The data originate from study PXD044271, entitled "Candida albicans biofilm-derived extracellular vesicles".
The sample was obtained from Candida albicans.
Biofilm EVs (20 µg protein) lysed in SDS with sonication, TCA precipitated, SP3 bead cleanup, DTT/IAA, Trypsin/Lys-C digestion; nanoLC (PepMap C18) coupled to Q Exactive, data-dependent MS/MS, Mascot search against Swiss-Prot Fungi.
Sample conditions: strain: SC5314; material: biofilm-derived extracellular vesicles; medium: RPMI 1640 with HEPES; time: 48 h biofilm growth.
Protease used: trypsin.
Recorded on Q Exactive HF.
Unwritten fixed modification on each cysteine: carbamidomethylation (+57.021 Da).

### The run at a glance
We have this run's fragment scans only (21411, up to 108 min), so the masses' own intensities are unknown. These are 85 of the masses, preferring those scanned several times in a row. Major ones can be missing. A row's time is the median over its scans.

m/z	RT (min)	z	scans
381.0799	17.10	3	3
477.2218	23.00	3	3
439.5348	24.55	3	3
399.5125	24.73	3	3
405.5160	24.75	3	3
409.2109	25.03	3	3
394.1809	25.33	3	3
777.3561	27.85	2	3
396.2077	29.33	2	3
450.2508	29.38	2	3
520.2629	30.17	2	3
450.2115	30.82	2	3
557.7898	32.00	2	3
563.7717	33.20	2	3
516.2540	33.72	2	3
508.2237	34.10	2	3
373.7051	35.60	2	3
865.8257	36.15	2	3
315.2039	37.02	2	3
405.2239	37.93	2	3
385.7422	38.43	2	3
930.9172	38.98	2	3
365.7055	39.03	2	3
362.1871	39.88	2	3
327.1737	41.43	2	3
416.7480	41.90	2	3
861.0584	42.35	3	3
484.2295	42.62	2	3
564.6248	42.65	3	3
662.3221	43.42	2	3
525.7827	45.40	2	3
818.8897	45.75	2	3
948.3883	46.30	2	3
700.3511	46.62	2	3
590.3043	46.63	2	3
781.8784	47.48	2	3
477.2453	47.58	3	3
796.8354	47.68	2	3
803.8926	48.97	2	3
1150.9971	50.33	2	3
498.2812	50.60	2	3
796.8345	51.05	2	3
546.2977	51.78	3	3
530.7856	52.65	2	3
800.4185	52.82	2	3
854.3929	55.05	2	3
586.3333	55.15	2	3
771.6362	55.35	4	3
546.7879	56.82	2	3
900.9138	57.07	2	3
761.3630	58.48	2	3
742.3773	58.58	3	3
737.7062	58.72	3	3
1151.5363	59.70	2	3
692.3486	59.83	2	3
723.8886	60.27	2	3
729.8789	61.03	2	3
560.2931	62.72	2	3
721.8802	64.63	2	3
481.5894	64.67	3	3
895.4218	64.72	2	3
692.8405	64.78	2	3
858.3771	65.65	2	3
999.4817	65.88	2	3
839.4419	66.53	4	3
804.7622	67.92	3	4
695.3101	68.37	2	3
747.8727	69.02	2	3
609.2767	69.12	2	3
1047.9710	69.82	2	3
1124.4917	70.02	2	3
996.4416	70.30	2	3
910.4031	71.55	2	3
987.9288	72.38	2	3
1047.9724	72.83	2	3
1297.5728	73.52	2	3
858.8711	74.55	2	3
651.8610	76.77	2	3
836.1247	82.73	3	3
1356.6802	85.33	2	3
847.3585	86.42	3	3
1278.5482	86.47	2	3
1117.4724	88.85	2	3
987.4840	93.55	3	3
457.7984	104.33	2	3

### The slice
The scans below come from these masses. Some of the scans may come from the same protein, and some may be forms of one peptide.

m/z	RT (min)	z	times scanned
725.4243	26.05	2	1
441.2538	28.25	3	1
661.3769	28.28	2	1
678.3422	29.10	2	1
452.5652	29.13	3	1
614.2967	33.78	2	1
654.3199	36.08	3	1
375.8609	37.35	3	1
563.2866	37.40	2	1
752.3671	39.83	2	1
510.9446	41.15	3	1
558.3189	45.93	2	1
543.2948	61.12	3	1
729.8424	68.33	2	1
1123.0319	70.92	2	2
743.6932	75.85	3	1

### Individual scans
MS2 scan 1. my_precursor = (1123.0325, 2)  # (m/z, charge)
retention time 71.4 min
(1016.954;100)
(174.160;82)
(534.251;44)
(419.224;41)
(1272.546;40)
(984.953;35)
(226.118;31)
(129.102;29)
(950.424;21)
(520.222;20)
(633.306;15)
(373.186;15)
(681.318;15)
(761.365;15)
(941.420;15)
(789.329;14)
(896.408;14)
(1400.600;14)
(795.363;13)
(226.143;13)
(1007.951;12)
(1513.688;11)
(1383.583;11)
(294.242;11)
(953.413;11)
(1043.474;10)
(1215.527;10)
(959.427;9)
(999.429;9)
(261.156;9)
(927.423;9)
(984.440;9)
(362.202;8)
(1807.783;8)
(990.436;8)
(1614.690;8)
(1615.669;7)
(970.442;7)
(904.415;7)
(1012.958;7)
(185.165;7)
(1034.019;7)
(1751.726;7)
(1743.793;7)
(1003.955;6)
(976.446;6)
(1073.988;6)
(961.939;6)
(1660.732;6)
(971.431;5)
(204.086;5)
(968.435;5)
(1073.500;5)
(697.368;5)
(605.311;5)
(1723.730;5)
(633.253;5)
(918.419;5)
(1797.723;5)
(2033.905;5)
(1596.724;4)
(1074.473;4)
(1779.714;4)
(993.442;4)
Best hit: VIPQFM[Oxidation]LQGGDFTNFN[Deamidated]GTGGK, 0.99
Protein: Peptidyl-prolyl cis-trans isomerase (CYP1, P22011)
Assignments: 129.102 -> y1-H2O | 185.165 -> a2 | 226.118 -> int. PQ | 261.156 -> y3 | 362.202 -> y4 | 373.186 -> int. PQF | 419.224 -> y5 | 520.222 -> int. PQFM[Oxidation] | 534.251 -> y6 | 633.306 -> int. PQFM[Oxidation]L | 681.318 -> y7 | 761.365 -> int. PQFM[Oxidation]LQ | 795.363 -> y8 | 896.408 -> y9 | 959.427 -> y18-H2O++ | 968.435 -> y18++ | 984.953 -> y19-CH4SO++ | 1007.951 -> y19-H2O++ | 1016.954 -> y19++ | 1043.474 -> y10 | 1073.500 -> y20++ | 1215.527 -> y12 | 1272.546 -> y13 | 1383.583 -> y14-NH3 | 1400.600 -> y14 | 1513.688 -> y15 | 1596.724 -> y16-CH4SO | 1660.732 -> y16 | 1743.793 -> y17-CH4SO | 1807.783 -> y17

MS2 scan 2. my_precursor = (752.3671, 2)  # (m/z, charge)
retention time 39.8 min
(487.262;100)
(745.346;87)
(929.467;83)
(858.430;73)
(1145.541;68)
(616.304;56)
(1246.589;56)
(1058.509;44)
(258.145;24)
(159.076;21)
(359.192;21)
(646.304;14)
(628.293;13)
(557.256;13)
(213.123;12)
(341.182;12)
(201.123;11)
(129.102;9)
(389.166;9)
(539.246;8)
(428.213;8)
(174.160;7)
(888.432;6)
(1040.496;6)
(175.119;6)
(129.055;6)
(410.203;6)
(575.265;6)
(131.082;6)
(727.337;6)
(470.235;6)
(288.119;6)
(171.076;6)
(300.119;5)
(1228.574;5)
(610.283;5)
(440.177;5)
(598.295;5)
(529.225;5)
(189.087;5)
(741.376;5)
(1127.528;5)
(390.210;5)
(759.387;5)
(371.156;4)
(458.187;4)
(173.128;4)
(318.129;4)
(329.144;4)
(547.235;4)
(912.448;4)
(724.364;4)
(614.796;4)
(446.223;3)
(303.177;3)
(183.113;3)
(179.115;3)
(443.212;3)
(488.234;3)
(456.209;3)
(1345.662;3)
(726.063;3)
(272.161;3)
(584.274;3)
Best hit: SAVTSEALEEPSQR, 0.99
Protein: Large ribosomal subunit protein eL27 (RPL27A, A0A1D8PFG4)
Assignments: 131.082 -> a2 | 159.076 -> b2 | 171.076 -> int. TS-H2O | 173.128 -> int. VT-CO | 175.119 -> y1 | 183.113 -> int. VT-H2O | 189.087 -> int. TS | 201.123 -> int. VT | 258.145 -> b3 | 272.161 -> int. AVT | 288.119 -> int. SEA | 300.119 -> int. TSE-H2O | 303.177 -> y2 | 318.129 -> int. TSE | 341.182 -> b4-H2O | 359.192 -> b4 | 389.166 -> int. TSEA | 390.210 -> y3 | 428.213 -> b5-H2O | 443.212 -> int. EALE | 446.223 -> b5 | 470.235 -> y4-NH3 | 487.262 -> y4 | 557.256 -> b6-H2O | 575.265 -> b6 | 598.295 -> y5-H2O | 614.796 -> y11-H2O++ | 616.304 -> y5 | 628.293 -> b7-H2O | 646.304 -> b7 | 727.337 -> y6-H2O | 741.376 -> b8-H2O | 745.346 -> y6 | 759.387 -> b8 | 858.430 -> y7 | 888.432 -> b9 | 912.448 -> y8-NH3 | 929.467 -> y8 | 1040.496 -> y9-H2O | 1058.509 -> y9 | 1127.528 -> y10-H2O | 1145.541 -> y10 | 1228.574 -> y11-H2O | 1246.589 -> y11 | 1345.662 -> y12

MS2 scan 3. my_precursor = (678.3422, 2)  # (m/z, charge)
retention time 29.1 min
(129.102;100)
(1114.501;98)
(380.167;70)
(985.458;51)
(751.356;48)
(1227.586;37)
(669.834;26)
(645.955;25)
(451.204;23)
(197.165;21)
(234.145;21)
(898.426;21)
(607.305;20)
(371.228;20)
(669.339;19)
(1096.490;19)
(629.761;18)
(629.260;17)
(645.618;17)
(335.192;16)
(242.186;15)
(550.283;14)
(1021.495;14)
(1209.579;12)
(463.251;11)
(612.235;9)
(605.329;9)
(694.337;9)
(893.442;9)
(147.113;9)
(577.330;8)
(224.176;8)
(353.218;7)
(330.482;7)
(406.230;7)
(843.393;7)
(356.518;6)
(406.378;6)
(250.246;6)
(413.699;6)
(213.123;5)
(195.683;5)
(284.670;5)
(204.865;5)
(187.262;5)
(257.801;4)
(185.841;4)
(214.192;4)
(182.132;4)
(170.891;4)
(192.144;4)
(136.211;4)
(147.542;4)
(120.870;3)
Best hit: KIESFGSGSGATSK, 0.99
Protein: Peptidyl-prolyl cis-trans isomerase (CYP1, P22011)
Assignments: 129.102 -> y1-H2O | 147.113 -> y1 | 214.192 -> a2 | 224.176 -> b2-H2O | 234.145 -> y2 | 242.186 -> b2 | 335.192 -> y3 | 353.218 -> b3-H2O | 371.228 -> b3 | 406.230 -> y4 | 463.251 -> y5 | 550.283 -> y6 | 605.329 -> b5 | 607.305 -> y7 | 669.339 -> parent-H2O++ | 669.834 -> parent-NH3++ | 694.337 -> y8 | 751.356 -> y9 | 893.442 -> b9 | 898.426 -> y10 | 985.458 -> y11 | 1021.495 -> b11 | 1096.490 -> y12-H2O | 1114.501 -> y12 | 1209.579 -> b13 | 1227.586 -> y13

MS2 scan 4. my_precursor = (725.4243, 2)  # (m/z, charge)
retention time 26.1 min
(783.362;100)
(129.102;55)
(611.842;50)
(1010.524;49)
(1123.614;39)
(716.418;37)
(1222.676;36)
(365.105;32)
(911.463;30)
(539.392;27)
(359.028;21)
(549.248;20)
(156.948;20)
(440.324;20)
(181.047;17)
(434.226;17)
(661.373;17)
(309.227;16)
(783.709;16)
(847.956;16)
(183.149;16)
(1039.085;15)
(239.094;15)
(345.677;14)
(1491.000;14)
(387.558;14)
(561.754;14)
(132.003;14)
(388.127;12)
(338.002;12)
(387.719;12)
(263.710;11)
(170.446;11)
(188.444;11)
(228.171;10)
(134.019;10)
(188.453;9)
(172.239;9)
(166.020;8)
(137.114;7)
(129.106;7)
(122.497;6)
Best hit: KVVIVKPHDEGTK, 0.99
Protein: Large ribosomal subunit protein eL27 (RPL27A, A0A1D8PFG4)
Assignments: 129.102 -> y1-H2O | 228.171 -> b2 | 309.227 -> b3-H2O | 434.226 -> y4 | 440.324 -> b4 | 539.392 -> b5 | 549.248 -> y5 | 611.842 -> y11++ | 661.373 -> y12++ | 716.418 -> parent-H2O++ | 783.362 -> y7 | 911.463 -> y8 | 1010.524 -> y9 | 1123.614 -> y10 | 1222.676 -> y11

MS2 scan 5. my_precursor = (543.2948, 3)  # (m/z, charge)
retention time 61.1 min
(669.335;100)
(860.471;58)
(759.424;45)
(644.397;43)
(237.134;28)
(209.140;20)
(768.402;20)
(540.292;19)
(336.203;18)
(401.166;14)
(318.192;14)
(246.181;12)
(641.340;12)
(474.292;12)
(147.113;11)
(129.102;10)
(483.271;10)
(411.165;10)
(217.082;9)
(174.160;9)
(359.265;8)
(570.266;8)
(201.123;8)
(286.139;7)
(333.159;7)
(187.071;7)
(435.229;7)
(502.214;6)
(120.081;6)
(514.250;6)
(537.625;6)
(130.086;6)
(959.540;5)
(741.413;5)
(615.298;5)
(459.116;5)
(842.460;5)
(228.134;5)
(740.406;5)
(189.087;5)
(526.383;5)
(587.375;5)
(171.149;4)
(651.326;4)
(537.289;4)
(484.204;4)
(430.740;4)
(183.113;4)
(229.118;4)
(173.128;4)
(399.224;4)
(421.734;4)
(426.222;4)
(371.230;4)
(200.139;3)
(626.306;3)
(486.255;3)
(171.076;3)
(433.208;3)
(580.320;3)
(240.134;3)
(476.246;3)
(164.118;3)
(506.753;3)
Best hit: HVVFGEVTDGLDIVK, 0.99
Protein: Peptidyl-prolyl cis-trans isomerase (CYP1, P22011)
Assignments: 120.081 -> F immonium | 129.102 -> y1-H2O | 130.086 -> y1-NH3 | 147.113 -> y1 | 173.128 -> int. VT-CO | 183.113 -> int. VT-H2O | 187.071 -> int. GE | 189.087 -> int. TD-CO | 201.123 -> int. VT | 209.140 -> a2 | 217.082 -> int. TD | 229.118 -> int. EV | 237.134 -> b2 | 246.181 -> y2 | 286.139 -> int. GEV | 318.192 -> b3-H2O | 336.203 -> b3 | 359.265 -> y3 | 399.224 -> int. GLDI | 401.166 -> int. DGLD | 421.734 -> y8-H2O++ | 426.222 -> b8-H2O++ | 430.740 -> y8++ | 433.208 -> int. VFGE | 435.229 -> b8++ | 474.292 -> y4 | 483.271 -> b4 | 537.289 -> parent-H2O+++ | 537.625 -> parent-H2O+++ iso1 | 540.292 -> b5 | 587.375 -> y5 | 626.306 -> b12-H2O++ | 641.340 -> a6 | 644.397 -> y6 | 651.326 -> b6-H2O | 669.335 -> b6 | 740.406 -> a7 | 741.413 -> y7-H2O | 759.424 -> y7 | 768.402 -> b7 | 842.460 -> y8-H2O | 860.471 -> y8 | 959.540 -> y9

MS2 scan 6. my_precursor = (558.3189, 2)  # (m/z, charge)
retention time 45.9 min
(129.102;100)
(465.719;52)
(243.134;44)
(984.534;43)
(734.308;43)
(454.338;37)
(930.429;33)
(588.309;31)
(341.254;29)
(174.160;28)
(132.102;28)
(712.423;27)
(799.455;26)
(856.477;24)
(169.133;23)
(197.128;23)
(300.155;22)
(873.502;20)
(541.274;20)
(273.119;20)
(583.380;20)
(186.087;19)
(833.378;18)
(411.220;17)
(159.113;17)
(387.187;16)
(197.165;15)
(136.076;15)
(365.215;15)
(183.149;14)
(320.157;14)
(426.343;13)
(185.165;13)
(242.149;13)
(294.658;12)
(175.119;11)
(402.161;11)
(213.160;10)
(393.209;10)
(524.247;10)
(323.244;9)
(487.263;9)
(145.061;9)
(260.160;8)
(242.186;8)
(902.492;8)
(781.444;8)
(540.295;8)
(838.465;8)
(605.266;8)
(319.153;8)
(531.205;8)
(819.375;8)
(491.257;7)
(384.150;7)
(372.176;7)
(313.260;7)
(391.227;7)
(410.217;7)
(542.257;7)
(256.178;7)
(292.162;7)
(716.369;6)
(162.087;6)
Best hit: KIVIEESGQL, 0.99
Protein: Peptidyl-prolyl cis-trans isomerase (CYP1, P22011)
Assignments: 132.102 -> y1 | 242.149 -> y2-H2O | 242.186 -> b2 | 243.134 -> y2-NH3 | 260.160 -> y2 | 273.119 -> int. SGQ | 300.155 -> y3-NH3 | 313.260 -> a3 | 323.244 -> b3-H2O | 341.254 -> b3 | 372.176 -> int. IEE | 387.187 -> y4-NH3 | 391.227 -> b7-H2O++ | 402.161 -> int. ESGQ | 426.343 -> a4 | 454.338 -> b4 | 583.380 -> b5 | 712.423 -> b6 | 781.444 -> b7-H2O | 799.455 -> b7 | 838.465 -> b8-H2O | 856.477 -> b8 | 984.534 -> b9

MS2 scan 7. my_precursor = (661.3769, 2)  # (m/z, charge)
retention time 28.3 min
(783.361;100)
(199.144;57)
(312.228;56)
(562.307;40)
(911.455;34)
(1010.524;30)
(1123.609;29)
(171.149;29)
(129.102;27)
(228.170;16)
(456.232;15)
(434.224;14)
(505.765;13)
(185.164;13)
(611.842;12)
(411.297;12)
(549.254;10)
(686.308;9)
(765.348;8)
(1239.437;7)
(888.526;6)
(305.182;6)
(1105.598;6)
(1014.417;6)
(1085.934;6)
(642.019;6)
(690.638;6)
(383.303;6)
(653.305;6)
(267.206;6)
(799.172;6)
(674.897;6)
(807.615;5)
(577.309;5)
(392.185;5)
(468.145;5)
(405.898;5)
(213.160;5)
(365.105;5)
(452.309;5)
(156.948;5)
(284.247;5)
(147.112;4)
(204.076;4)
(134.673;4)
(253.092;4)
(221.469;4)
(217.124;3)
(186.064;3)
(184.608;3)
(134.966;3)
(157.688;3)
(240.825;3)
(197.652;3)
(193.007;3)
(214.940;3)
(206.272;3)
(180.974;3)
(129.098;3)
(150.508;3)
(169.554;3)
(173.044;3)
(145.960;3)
Compared with scan 4, the neutral mass is about 128.09 Da lighter. The peaks in common include scan 4's y4, y5, y7, y8, y9, y10 and y11++. Moved by the same mass: scan 4's b4 to 312.228 (b3 here), b5 to 411.297 (b4 here).
Best hit: VVIVKPHDEGTK, 0.99
Protein: Large ribosomal subunit protein eL27 (RPL27A, A0A1D8PFG4)
Assignments: 129.102 -> y1-H2O | 147.112 -> y1 | 171.149 -> a2 | 185.164 -> int. VI-CO | 199.144 -> b2 | 213.160 -> int. VI | 228.170 -> int. VK | 253.092 -> int. HD | 305.182 -> y3 | 312.228 -> b3 | 383.303 -> a4 | 392.185 -> y7++ | 411.297 -> b4 | 434.224 -> y4 | 456.232 -> y8++ | 505.765 -> y9++ | 549.254 -> y5 | 562.307 -> y10++ | 611.842 -> y11++ | 686.308 -> y6 | 765.348 -> y7-H2O | 783.361 -> y7 | 888.526 -> b8 | 911.455 -> y8 | 1010.524 -> y9 | 1105.598 -> y10-H2O | 1123.609 -> y10

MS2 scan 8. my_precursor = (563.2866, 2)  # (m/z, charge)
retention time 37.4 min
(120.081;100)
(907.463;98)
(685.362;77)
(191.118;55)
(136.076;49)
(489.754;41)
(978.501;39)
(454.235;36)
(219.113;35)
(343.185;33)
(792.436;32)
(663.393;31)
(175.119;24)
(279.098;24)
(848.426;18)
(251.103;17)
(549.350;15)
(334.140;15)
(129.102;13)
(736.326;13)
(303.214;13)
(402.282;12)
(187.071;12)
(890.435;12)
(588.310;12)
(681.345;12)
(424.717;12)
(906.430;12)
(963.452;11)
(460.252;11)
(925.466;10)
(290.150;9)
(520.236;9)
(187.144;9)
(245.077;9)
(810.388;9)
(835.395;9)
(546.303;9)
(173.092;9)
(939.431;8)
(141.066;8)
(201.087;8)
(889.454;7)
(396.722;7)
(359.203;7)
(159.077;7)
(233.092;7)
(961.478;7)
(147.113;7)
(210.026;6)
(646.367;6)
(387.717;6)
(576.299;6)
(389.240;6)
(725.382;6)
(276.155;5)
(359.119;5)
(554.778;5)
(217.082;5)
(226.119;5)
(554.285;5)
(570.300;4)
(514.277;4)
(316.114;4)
Best hit: FADENFVKR, 0.99
Protein: Peptidyl-prolyl cis-trans isomerase (CYP1, P22011)
Assignments: 120.081 -> F immonium | 159.077 -> int. AD-CO | 175.119 -> y1 | 187.071 -> int. AD | 191.118 -> a2 | 217.082 -> int. DE-CO | 219.113 -> b2 | 245.077 -> int. DE | 303.214 -> y2 | 316.114 -> int. ADE | 334.140 -> b3 | 359.119 -> int. DEN | 387.717 -> y6-H2O++ | 396.722 -> y6++ | 402.282 -> y3 | 454.235 -> y7++ | 489.754 -> y8++ | 549.350 -> y4 | 554.285 -> parent-H2O++ | 554.778 -> parent-NH3++ | 646.367 -> y5-NH3 | 663.393 -> y5 | 792.436 -> y6 | 889.454 -> y7-H2O | 890.435 -> y7-NH3 | 907.463 -> y7 | 961.478 -> y8-NH3 | 978.501 -> y8
Looks chimeric with: YDYPQTPSR (2+), giving 279.098 -> b2 | 359.203 -> y3 | 460.252 -> y4 | 588.310 -> y5 | 685.362 -> y6 | 848.426 -> y7 | 963.452 -> y8

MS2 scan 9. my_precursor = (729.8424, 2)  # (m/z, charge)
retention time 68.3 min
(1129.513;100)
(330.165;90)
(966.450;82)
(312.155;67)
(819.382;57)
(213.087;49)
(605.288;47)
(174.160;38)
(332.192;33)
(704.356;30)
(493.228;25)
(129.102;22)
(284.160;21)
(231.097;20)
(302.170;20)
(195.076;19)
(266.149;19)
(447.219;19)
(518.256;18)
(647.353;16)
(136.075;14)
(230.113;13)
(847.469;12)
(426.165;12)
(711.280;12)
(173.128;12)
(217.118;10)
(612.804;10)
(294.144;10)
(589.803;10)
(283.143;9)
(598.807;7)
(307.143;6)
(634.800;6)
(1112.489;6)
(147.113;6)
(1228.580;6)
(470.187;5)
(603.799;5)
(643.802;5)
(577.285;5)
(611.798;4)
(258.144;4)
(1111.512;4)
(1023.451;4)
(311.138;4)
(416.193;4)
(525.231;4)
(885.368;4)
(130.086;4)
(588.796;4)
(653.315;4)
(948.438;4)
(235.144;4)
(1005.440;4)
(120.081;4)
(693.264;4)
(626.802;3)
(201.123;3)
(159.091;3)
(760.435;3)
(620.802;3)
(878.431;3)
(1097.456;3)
Best hit: [Acetyl]-STVYFDVSADGQK, 0.99
Protein: Peptidyl-prolyl cis-trans isomerase (CYP1, P22011)
Assignments: 120.081 -> F immonium | 129.102 -> y1-H2O | 130.086 -> y1-NH3 | 136.075 -> Y immonium | 147.113 -> y1 | 173.128 -> int. TV-CO | 201.123 -> int. TV | 213.087 -> b2-H2O | 231.097 -> b2 | 258.144 -> y2-NH3 | 283.143 -> int. YF-CO | 294.144 -> y6-H2O++ | 302.170 -> a3 | 311.138 -> int. YF | 312.155 -> b3-H2O | 330.165 -> b3 | 332.192 -> y3 | 426.165 -> int. YFD | 447.219 -> y4 | 493.228 -> b4 | 518.256 -> y5 | 525.231 -> int. VYFD | 605.288 -> y6 | 704.356 -> y7 | 819.382 -> y8 | 948.438 -> y9-H2O | 966.450 -> y9 | 1111.512 -> y10-H2O | 1112.489 -> y10-NH3 | 1129.513 -> y10 | 1228.580 -> y11

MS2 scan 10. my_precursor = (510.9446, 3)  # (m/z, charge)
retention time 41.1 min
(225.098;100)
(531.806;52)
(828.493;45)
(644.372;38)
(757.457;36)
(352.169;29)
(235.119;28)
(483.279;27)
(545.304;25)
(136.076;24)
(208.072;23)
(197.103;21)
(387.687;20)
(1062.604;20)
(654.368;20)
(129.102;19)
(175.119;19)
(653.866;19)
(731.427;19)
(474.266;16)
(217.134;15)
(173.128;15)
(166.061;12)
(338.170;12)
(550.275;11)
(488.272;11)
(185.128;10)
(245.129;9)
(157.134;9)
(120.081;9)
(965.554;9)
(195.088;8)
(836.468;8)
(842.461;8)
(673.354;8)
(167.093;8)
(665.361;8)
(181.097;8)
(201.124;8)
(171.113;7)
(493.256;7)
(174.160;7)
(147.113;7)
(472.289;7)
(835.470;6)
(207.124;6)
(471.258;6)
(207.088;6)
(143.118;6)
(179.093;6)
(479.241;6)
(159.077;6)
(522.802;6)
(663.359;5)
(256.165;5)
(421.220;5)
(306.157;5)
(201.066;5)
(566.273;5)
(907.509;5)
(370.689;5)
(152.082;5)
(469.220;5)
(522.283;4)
Best hit: SHPFPHAIVAGIER, 0.99
Protein: Large ribosomal subunit protein eL27 (RPL27A, A0A1D8PFG4)
Assignments: 120.081 -> F immonium | 143.118 -> int. VA-CO | 157.134 -> int. AI-CO | 171.113 -> int. VA | 175.119 -> y1 | 185.128 -> int. AI | 197.103 -> a2 | 207.088 -> b2-H2O | 207.124 -> int. HP-CO | 217.134 -> int. PF-CO | 225.098 -> b2 | 235.119 -> int. HP | 245.129 -> int. PF | 306.157 -> int. PHA | 352.169 -> b6++ | 387.687 -> b7++ | 469.220 -> b4 | 474.266 -> y4 | 479.241 -> int. HPFP | 483.279 -> y9++ | 522.802 -> y10-H2O++ | 531.806 -> y10++ | 545.304 -> y5 | 550.275 -> int. PFPHA | 566.273 -> b5 | 644.372 -> y6 | 653.866 -> y12++ | 654.368 -> y12++ iso1 | 663.359 -> int. PFPHAI | 757.457 -> y7 | 828.493 -> y8 | 965.554 -> y9 | 1062.604 -> y10

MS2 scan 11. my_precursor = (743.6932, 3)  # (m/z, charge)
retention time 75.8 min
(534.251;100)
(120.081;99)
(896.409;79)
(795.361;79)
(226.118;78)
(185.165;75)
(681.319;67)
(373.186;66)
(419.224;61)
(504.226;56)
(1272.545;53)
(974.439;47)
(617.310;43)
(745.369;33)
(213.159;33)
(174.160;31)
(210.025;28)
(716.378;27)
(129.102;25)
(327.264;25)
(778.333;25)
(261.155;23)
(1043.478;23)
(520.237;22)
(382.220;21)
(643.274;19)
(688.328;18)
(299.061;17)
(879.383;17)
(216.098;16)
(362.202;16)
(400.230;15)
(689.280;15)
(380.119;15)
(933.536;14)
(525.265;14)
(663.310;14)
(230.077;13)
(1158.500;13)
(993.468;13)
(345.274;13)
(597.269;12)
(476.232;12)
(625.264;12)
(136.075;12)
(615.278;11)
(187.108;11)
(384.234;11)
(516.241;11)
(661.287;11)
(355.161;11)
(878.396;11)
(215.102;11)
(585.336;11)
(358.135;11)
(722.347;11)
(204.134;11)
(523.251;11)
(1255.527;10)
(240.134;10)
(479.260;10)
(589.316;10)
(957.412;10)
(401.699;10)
Compared with scan 1, the neutral mass is about 15.99 Da lighter. Recurring here: scan 1's y4, y5, y6, y7, y8, y9, y10 and y13.
Best hit: VIPQFMLQGGDFTNFN[Deamidated]GTGGK, 0.99
Protein: Peptidyl-prolyl cis-trans isomerase (CYP1, P22011)
Assignments: 120.081 -> F immonium | 129.102 -> y1-H2O | 185.165 -> a2 | 187.108 -> y2-NH3 | 204.134 -> y2 | 213.159 -> b2 | 216.098 -> int. TN | 226.118 -> int. PQ | 230.077 -> int. GGD | 261.155 -> y3 | 358.135 -> int. QGGD | 362.202 -> y4 | 373.186 -> int. PQF | 419.224 -> y5 | 504.226 -> int. PQFM | 516.241 -> y6-H2O | 534.251 -> y6 | 585.336 -> b5 | 617.310 -> int. PQFML | 663.310 -> y7-H2O | 681.319 -> y7 | 716.378 -> b6 | 745.369 -> int. PQFMLQ | 778.333 -> y8-NH3 | 795.361 -> y8 | 878.396 -> y9-H2O | 879.383 -> y9-NH3 | 896.409 -> y9 | 1043.478 -> y10 | 1158.500 -> y11 | 1255.527 -> y13-NH3 | 1272.545 -> y13

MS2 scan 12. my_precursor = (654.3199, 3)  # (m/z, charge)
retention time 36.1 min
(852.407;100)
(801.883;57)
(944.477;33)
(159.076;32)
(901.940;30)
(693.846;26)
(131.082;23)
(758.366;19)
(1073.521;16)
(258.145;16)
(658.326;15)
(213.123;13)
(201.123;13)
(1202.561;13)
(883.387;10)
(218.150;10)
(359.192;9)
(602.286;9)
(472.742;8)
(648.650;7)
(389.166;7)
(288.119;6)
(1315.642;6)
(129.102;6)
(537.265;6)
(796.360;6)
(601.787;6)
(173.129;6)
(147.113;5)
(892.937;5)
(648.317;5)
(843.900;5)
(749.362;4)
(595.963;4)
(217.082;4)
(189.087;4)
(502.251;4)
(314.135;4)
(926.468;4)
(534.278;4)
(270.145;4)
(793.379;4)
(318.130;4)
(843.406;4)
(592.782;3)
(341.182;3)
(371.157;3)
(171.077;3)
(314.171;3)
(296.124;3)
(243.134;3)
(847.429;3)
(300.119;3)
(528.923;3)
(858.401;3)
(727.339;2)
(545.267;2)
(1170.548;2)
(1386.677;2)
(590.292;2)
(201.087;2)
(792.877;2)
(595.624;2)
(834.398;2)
Against scan 2, this peptide measures about 457.22 Da heavier. Recurring here: scan 2's b2, b3 and b4. Shifted by that mass: that scan's y3 to 847.429 (y7 here), y4 to 944.477 (y8 here), y5 to 1073.521 (y9 here), y6 to 1202.561 (y10 here), y7 to 1315.642 (y11 here).
Best hit: SAVTSEALEEPSQREEAK, 0.99
Protein: Large ribosomal subunit protein eL27 (RPL27A, A0A1D8PFG4)
Assignments: 129.102 -> y1-H2O | 131.082 -> a2 | 147.113 -> y1 | 159.076 -> b2 | 171.077 -> int. TS-H2O | 189.087 -> int. TS | 201.087 -> int. EA | 201.123 -> y2-NH3 | 217.082 -> int. SE | 218.150 -> y2 | 243.134 -> int. LE | 258.145 -> b3 | 288.119 -> int. SEA | 296.124 -> int. EPS-H2O | 300.119 -> int. TSE-H2O | 314.135 -> int. EPS | 314.171 -> int. EAL | 318.130 -> int. TSE | 341.182 -> b4-H2O | 359.192 -> b4 | 389.166 -> int. TSEA | 472.742 -> y8++ | 537.265 -> y9++ | 592.782 -> y10-H2O++ | 601.787 -> y10++ | 602.286 -> y10++ iso1 | 648.317 -> parent-H2O+++ | 648.650 -> parent-NH3+++ | 658.326 -> y11++ | 693.846 -> y12++ | 727.339 -> int. PSQREE | 749.362 -> y13-H2O++ | 758.366 -> y13++ | 792.877 -> y14-H2O++ | 793.379 -> y14-H2O++ iso1 | 801.883 -> y14++ | 843.406 -> y15-H2O++ | 843.900 -> y15-NH3++ | 847.429 -> y7 | 852.407 -> y15++ | 892.937 -> y16-H2O++ | 901.940 -> y16++ | 926.468 -> y8-H2O | 944.477 -> y8 | 1073.521 -> y9 | 1202.561 -> y10 | 1315.642 -> y11 | 1386.677 -> y12

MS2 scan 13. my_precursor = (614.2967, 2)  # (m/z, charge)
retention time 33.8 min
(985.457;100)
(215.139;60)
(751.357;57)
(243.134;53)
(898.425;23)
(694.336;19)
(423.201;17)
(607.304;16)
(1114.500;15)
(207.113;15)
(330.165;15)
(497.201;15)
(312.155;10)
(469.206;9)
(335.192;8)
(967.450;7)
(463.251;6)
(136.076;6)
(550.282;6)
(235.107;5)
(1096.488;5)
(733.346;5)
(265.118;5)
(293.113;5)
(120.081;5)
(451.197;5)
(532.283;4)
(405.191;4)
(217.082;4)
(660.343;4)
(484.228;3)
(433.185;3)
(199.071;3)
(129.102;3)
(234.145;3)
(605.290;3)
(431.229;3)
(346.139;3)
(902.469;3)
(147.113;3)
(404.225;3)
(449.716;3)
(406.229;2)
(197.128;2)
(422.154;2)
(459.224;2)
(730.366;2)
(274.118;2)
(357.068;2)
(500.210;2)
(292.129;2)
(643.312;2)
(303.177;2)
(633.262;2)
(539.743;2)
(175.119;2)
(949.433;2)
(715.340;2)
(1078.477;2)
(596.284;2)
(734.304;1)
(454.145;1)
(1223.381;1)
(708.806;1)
Against scan 3, the neutral mass is about 128.09 Da lighter. Shared peaks include that scan's y5, y6, y7, y8, y9, y10, y11 and y12. Moved by the same mass: that scan's b3 to 243.134 (b2 here).
Best hit: IESFGSGSGATSK, 0.99
Protein: Peptidyl-prolyl cis-trans isomerase (CYP1, P22011)
Assignments: 120.081 -> F immonium | 129.102 -> y1-H2O | 147.113 -> y1 | 199.071 -> int. ES-H2O | 207.113 -> int. SF-CO | 215.139 -> a2 | 217.082 -> int. ES | 234.145 -> y2 | 235.107 -> int. SF | 243.134 -> b2 | 274.118 -> int. SFG-H2O | 292.129 -> int. SFG | 312.155 -> b3-H2O | 330.165 -> b3 | 335.192 -> y3 | 406.229 -> y4 | 449.716 -> y10++ | 459.224 -> b4-H2O | 463.251 -> y5 | 484.228 -> y11-H2O++ | 550.282 -> y6 | 605.290 -> parent-H2O++ | 607.304 -> y7 | 694.336 -> y8 | 733.346 -> y9-H2O | 751.357 -> y9 | 898.425 -> y10 | 967.450 -> y11-H2O | 985.457 -> y11 | 1096.488 -> y12-H2O | 1114.500 -> y12

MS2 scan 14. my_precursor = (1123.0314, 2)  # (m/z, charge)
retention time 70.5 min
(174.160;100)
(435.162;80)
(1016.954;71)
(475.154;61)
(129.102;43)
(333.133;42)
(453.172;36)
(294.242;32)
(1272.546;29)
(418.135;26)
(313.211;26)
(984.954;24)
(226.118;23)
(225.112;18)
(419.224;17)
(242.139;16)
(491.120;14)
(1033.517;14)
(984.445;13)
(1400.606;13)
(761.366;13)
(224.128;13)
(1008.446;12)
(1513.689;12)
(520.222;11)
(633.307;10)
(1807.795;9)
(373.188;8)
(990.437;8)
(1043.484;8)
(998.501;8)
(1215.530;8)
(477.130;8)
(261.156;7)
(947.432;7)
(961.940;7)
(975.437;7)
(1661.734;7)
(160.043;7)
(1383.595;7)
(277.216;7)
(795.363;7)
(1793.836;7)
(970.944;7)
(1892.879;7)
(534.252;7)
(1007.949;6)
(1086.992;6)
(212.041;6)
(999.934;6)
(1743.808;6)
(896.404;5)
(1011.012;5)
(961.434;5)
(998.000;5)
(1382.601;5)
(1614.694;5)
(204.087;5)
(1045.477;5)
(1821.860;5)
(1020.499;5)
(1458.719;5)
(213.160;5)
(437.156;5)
The same precursor as scan 1. Shared peaks include scan 1's y9, y10, y12, y13, y14, y15, y17 and y19++.
Best hit: VIPQFM[Oxidation]LQGGDFTNFN[Deamidated]GTGGK, 0.98
Protein: Peptidyl-prolyl cis-trans isomerase (CYP1, P22011)
Assignments: 129.102 -> y1-H2O | 213.160 -> b2 | 261.156 -> y3 | 373.188 -> int. PQF | 419.224 -> y5 | 520.222 -> int. PQFM[Oxidation] | 534.252 -> y6 | 633.307 -> int. PQFM[Oxidation]L | 761.366 -> int. PQFM[Oxidation]LQ | 795.363 -> y8 | 896.404 -> y9 | 984.954 -> y19-CH4SO++ | 1007.949 -> y19-H2O++ | 1008.446 -> y19-NH3++ | 1016.954 -> y19++ | 1043.484 -> y10 | 1215.530 -> y12 | 1272.546 -> y13 | 1382.601 -> y14-H2O | 1383.595 -> y14-H2O iso1 | 1400.606 -> y14 | 1513.689 -> y15 | 1807.795 -> y17

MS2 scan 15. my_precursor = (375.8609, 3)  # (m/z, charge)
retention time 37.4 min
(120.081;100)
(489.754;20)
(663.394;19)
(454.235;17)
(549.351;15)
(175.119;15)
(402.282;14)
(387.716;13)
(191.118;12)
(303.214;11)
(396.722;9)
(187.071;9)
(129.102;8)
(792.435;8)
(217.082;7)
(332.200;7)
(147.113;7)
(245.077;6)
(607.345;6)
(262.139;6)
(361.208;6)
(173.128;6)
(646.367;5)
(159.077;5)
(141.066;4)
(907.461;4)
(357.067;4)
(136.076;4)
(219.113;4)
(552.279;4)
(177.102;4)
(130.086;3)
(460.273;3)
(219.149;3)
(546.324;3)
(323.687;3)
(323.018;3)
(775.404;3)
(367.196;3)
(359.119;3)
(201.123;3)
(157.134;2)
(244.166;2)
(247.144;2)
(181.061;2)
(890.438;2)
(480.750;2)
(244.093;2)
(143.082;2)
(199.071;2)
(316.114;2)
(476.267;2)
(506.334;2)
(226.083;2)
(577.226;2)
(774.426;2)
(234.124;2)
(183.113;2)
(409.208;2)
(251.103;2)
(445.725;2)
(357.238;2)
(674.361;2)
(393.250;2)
The same neutral mass as scan 8, at another charge and at about the same time. Shared peaks include that scan's y3, y4, y5, y6, y6++, y7, y7++ and y8++.
Best hit: FADENFVKR, 0.99
Protein: Peptidyl-prolyl cis-trans isomerase (CYP1, P22011)
Assignments: 120.081 -> F immonium | 159.077 -> int. AD-CO | 175.119 -> y1 | 187.071 -> int. AD | 191.118 -> a2 | 217.082 -> int. DE-CO | 219.113 -> b2 | 219.149 -> int. FV-CO | 226.083 -> int. EN-H2O | 244.093 -> int. EN | 245.077 -> int. DE | 247.144 -> int. FV | 303.214 -> y2 | 316.114 -> int. ADE | 323.687 -> y5-NH3++ | 332.200 -> y5++ | 359.119 -> int. DEN | 387.716 -> y6-H2O++ | 396.722 -> y6++ | 402.282 -> y3 | 445.725 -> y7-NH3++ | 454.235 -> y7++ | 480.750 -> y8-H2O++ | 489.754 -> y8++ | 549.351 -> y4 | 577.226 -> b5 | 646.367 -> y5-NH3 | 663.394 -> y5 | 774.426 -> y6-H2O | 775.404 -> y6-NH3 | 792.435 -> y6 | 890.438 -> y7-NH3 | 907.461 -> y7

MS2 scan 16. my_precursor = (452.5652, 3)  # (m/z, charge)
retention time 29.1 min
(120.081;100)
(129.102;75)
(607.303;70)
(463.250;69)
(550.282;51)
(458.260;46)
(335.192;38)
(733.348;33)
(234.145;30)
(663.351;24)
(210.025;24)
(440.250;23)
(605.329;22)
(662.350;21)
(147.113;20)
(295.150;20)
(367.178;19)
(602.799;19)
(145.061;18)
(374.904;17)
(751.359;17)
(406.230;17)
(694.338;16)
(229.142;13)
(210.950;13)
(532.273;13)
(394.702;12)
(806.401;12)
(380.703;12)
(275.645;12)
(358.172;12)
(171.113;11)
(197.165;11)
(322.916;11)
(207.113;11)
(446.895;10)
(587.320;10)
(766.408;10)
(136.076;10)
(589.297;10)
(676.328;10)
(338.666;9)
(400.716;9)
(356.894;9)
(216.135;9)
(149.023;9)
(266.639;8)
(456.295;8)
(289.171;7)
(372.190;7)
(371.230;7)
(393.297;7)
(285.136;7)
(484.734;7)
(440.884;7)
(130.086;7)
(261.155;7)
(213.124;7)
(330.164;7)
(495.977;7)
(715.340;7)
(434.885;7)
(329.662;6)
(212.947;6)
The same neutral mass as scan 3, in a different charge state and at about the same time. Recurring here: scan 3's y2, y3, y4, y5, y6, y7, y8 and y9.
Best hit: KIESFGSGSGATSK, 0.99
Protein: Peptidyl-prolyl cis-trans isomerase (CYP1, P22011)
Assignments: 120.081 -> F immonium | 129.102 -> y1-H2O | 130.086 -> y1-NH3 | 145.061 -> int. GS | 147.113 -> y1 | 216.135 -> y2-H2O | 234.145 -> y2 | 266.639 -> y6-H2O++ | 275.645 -> y6++ | 295.150 -> y7-H2O++ | 330.164 -> int. IES | 335.192 -> y3 | 338.666 -> y8-H2O++ | 367.178 -> y9-H2O++ | 371.230 -> b3 | 394.702 -> b8-H2O++ | 406.230 -> y4 | 440.250 -> b4-H2O | 458.260 -> b4 | 463.250 -> y5 | 532.273 -> y6-H2O | 550.282 -> y6 | 587.320 -> b5-H2O | 589.297 -> y7-H2O | 605.329 -> b5 | 607.303 -> y7 | 662.350 -> b6 | 676.328 -> y8-H2O | 694.338 -> y8 | 733.348 -> y9-H2O | 751.359 -> y9 | 806.401 -> b8

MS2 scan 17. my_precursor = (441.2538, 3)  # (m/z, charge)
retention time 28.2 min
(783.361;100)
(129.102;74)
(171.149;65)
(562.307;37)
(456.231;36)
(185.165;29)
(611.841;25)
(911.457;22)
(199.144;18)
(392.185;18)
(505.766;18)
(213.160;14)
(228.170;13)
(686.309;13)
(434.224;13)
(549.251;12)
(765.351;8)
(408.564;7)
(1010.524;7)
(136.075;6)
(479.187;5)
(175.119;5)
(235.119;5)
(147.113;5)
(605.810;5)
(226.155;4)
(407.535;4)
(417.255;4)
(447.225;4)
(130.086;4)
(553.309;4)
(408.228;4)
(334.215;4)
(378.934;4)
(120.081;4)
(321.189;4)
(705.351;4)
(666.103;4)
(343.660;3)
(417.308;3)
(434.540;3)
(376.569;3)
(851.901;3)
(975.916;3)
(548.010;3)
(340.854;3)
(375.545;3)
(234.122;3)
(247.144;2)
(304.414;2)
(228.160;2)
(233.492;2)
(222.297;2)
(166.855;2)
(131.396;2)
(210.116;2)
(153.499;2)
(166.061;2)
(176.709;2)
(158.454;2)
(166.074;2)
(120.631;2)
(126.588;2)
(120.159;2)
The same neutral mass as scan 7, in a different charge state and at about the same time. The peaks in common include scan 7's y7, y7++, y8, y8++, y9, y9++, y10++ and y11++.
Best hit: VVIVKPHDEGTK, 0.99
Protein: Large ribosomal subunit protein eL27 (RPL27A, A0A1D8PFG4)
Assignments: 129.102 -> y1-H2O | 130.086 -> y1-NH3 | 147.113 -> y1 | 171.149 -> a2 | 185.165 -> int. VI-CO | 199.144 -> b2 | 213.160 -> int. VI | 226.155 -> int. KP | 228.170 -> int. VK | 235.119 -> int. PH | 343.660 -> y6++ | 392.185 -> y7++ | 408.228 -> y11+++ | 434.224 -> y4 | 447.225 -> y8-H2O++ | 456.231 -> y8++ | 479.187 -> int. PHDE | 505.766 -> y9++ | 549.251 -> y5 | 553.309 -> y10-H2O++ | 562.307 -> y10++ | 611.841 -> y11++ | 686.309 -> y6 | 765.351 -> y7-H2O | 783.361 -> y7 | 911.457 -> y8 | 1010.524 -> y9

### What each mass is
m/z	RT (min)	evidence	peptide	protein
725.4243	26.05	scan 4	KVVIVKPHDEGTK	RPL27A
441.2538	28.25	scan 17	VVIVKPHDEGTK	RPL27A
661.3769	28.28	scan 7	VVIVKPHDEGTK	RPL27A
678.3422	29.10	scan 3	KIESFGSGSGATSK	CYP1
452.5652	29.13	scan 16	KIESFGSGSGATSK	CYP1
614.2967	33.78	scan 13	IESFGSGSGATSK	CYP1
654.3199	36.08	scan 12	SAVTSEALEEPSQREEAK	RPL27A
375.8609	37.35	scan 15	FADENFVKR	CYP1
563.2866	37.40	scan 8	FADENFVKR	CYP1
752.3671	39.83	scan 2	SAVTSEALEEPSQR	RPL27A
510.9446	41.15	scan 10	SHPFPHAIVAGIER	RPL27A
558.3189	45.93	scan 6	KIVIEESGQL	CYP1
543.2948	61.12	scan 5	HVVFGEVTDGLDIVK	CYP1
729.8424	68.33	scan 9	[Acetyl]-STVYFDVSADGQK	CYP1
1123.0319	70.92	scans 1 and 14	VIPQFM[Oxidation]LQGGDFTNFN[Deamidated]GTGGK	CYP1
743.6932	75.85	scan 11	VIPQFMLQGGDFTNFN[Deamidated]GTGGK	CYP1

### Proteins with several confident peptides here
- Scans 1, 3, 5, 6, 8, 9, 11, 13, 14, 15 and 16: 7 peptides of Peptidyl-prolyl cis-trans isomerase (CYP1, P22011). These scans cover residues 2-14, 54-74, 81-89 and 124-162 of its 162 residues.
- Scans 2, 4, 7, 10, 12 and 17: 5 peptides of Large ribosomal subunit protein eL27 (RPL27A, A0A1D8PFG4). These scans cover residues 22-48 and 94-111 of its 136 residues.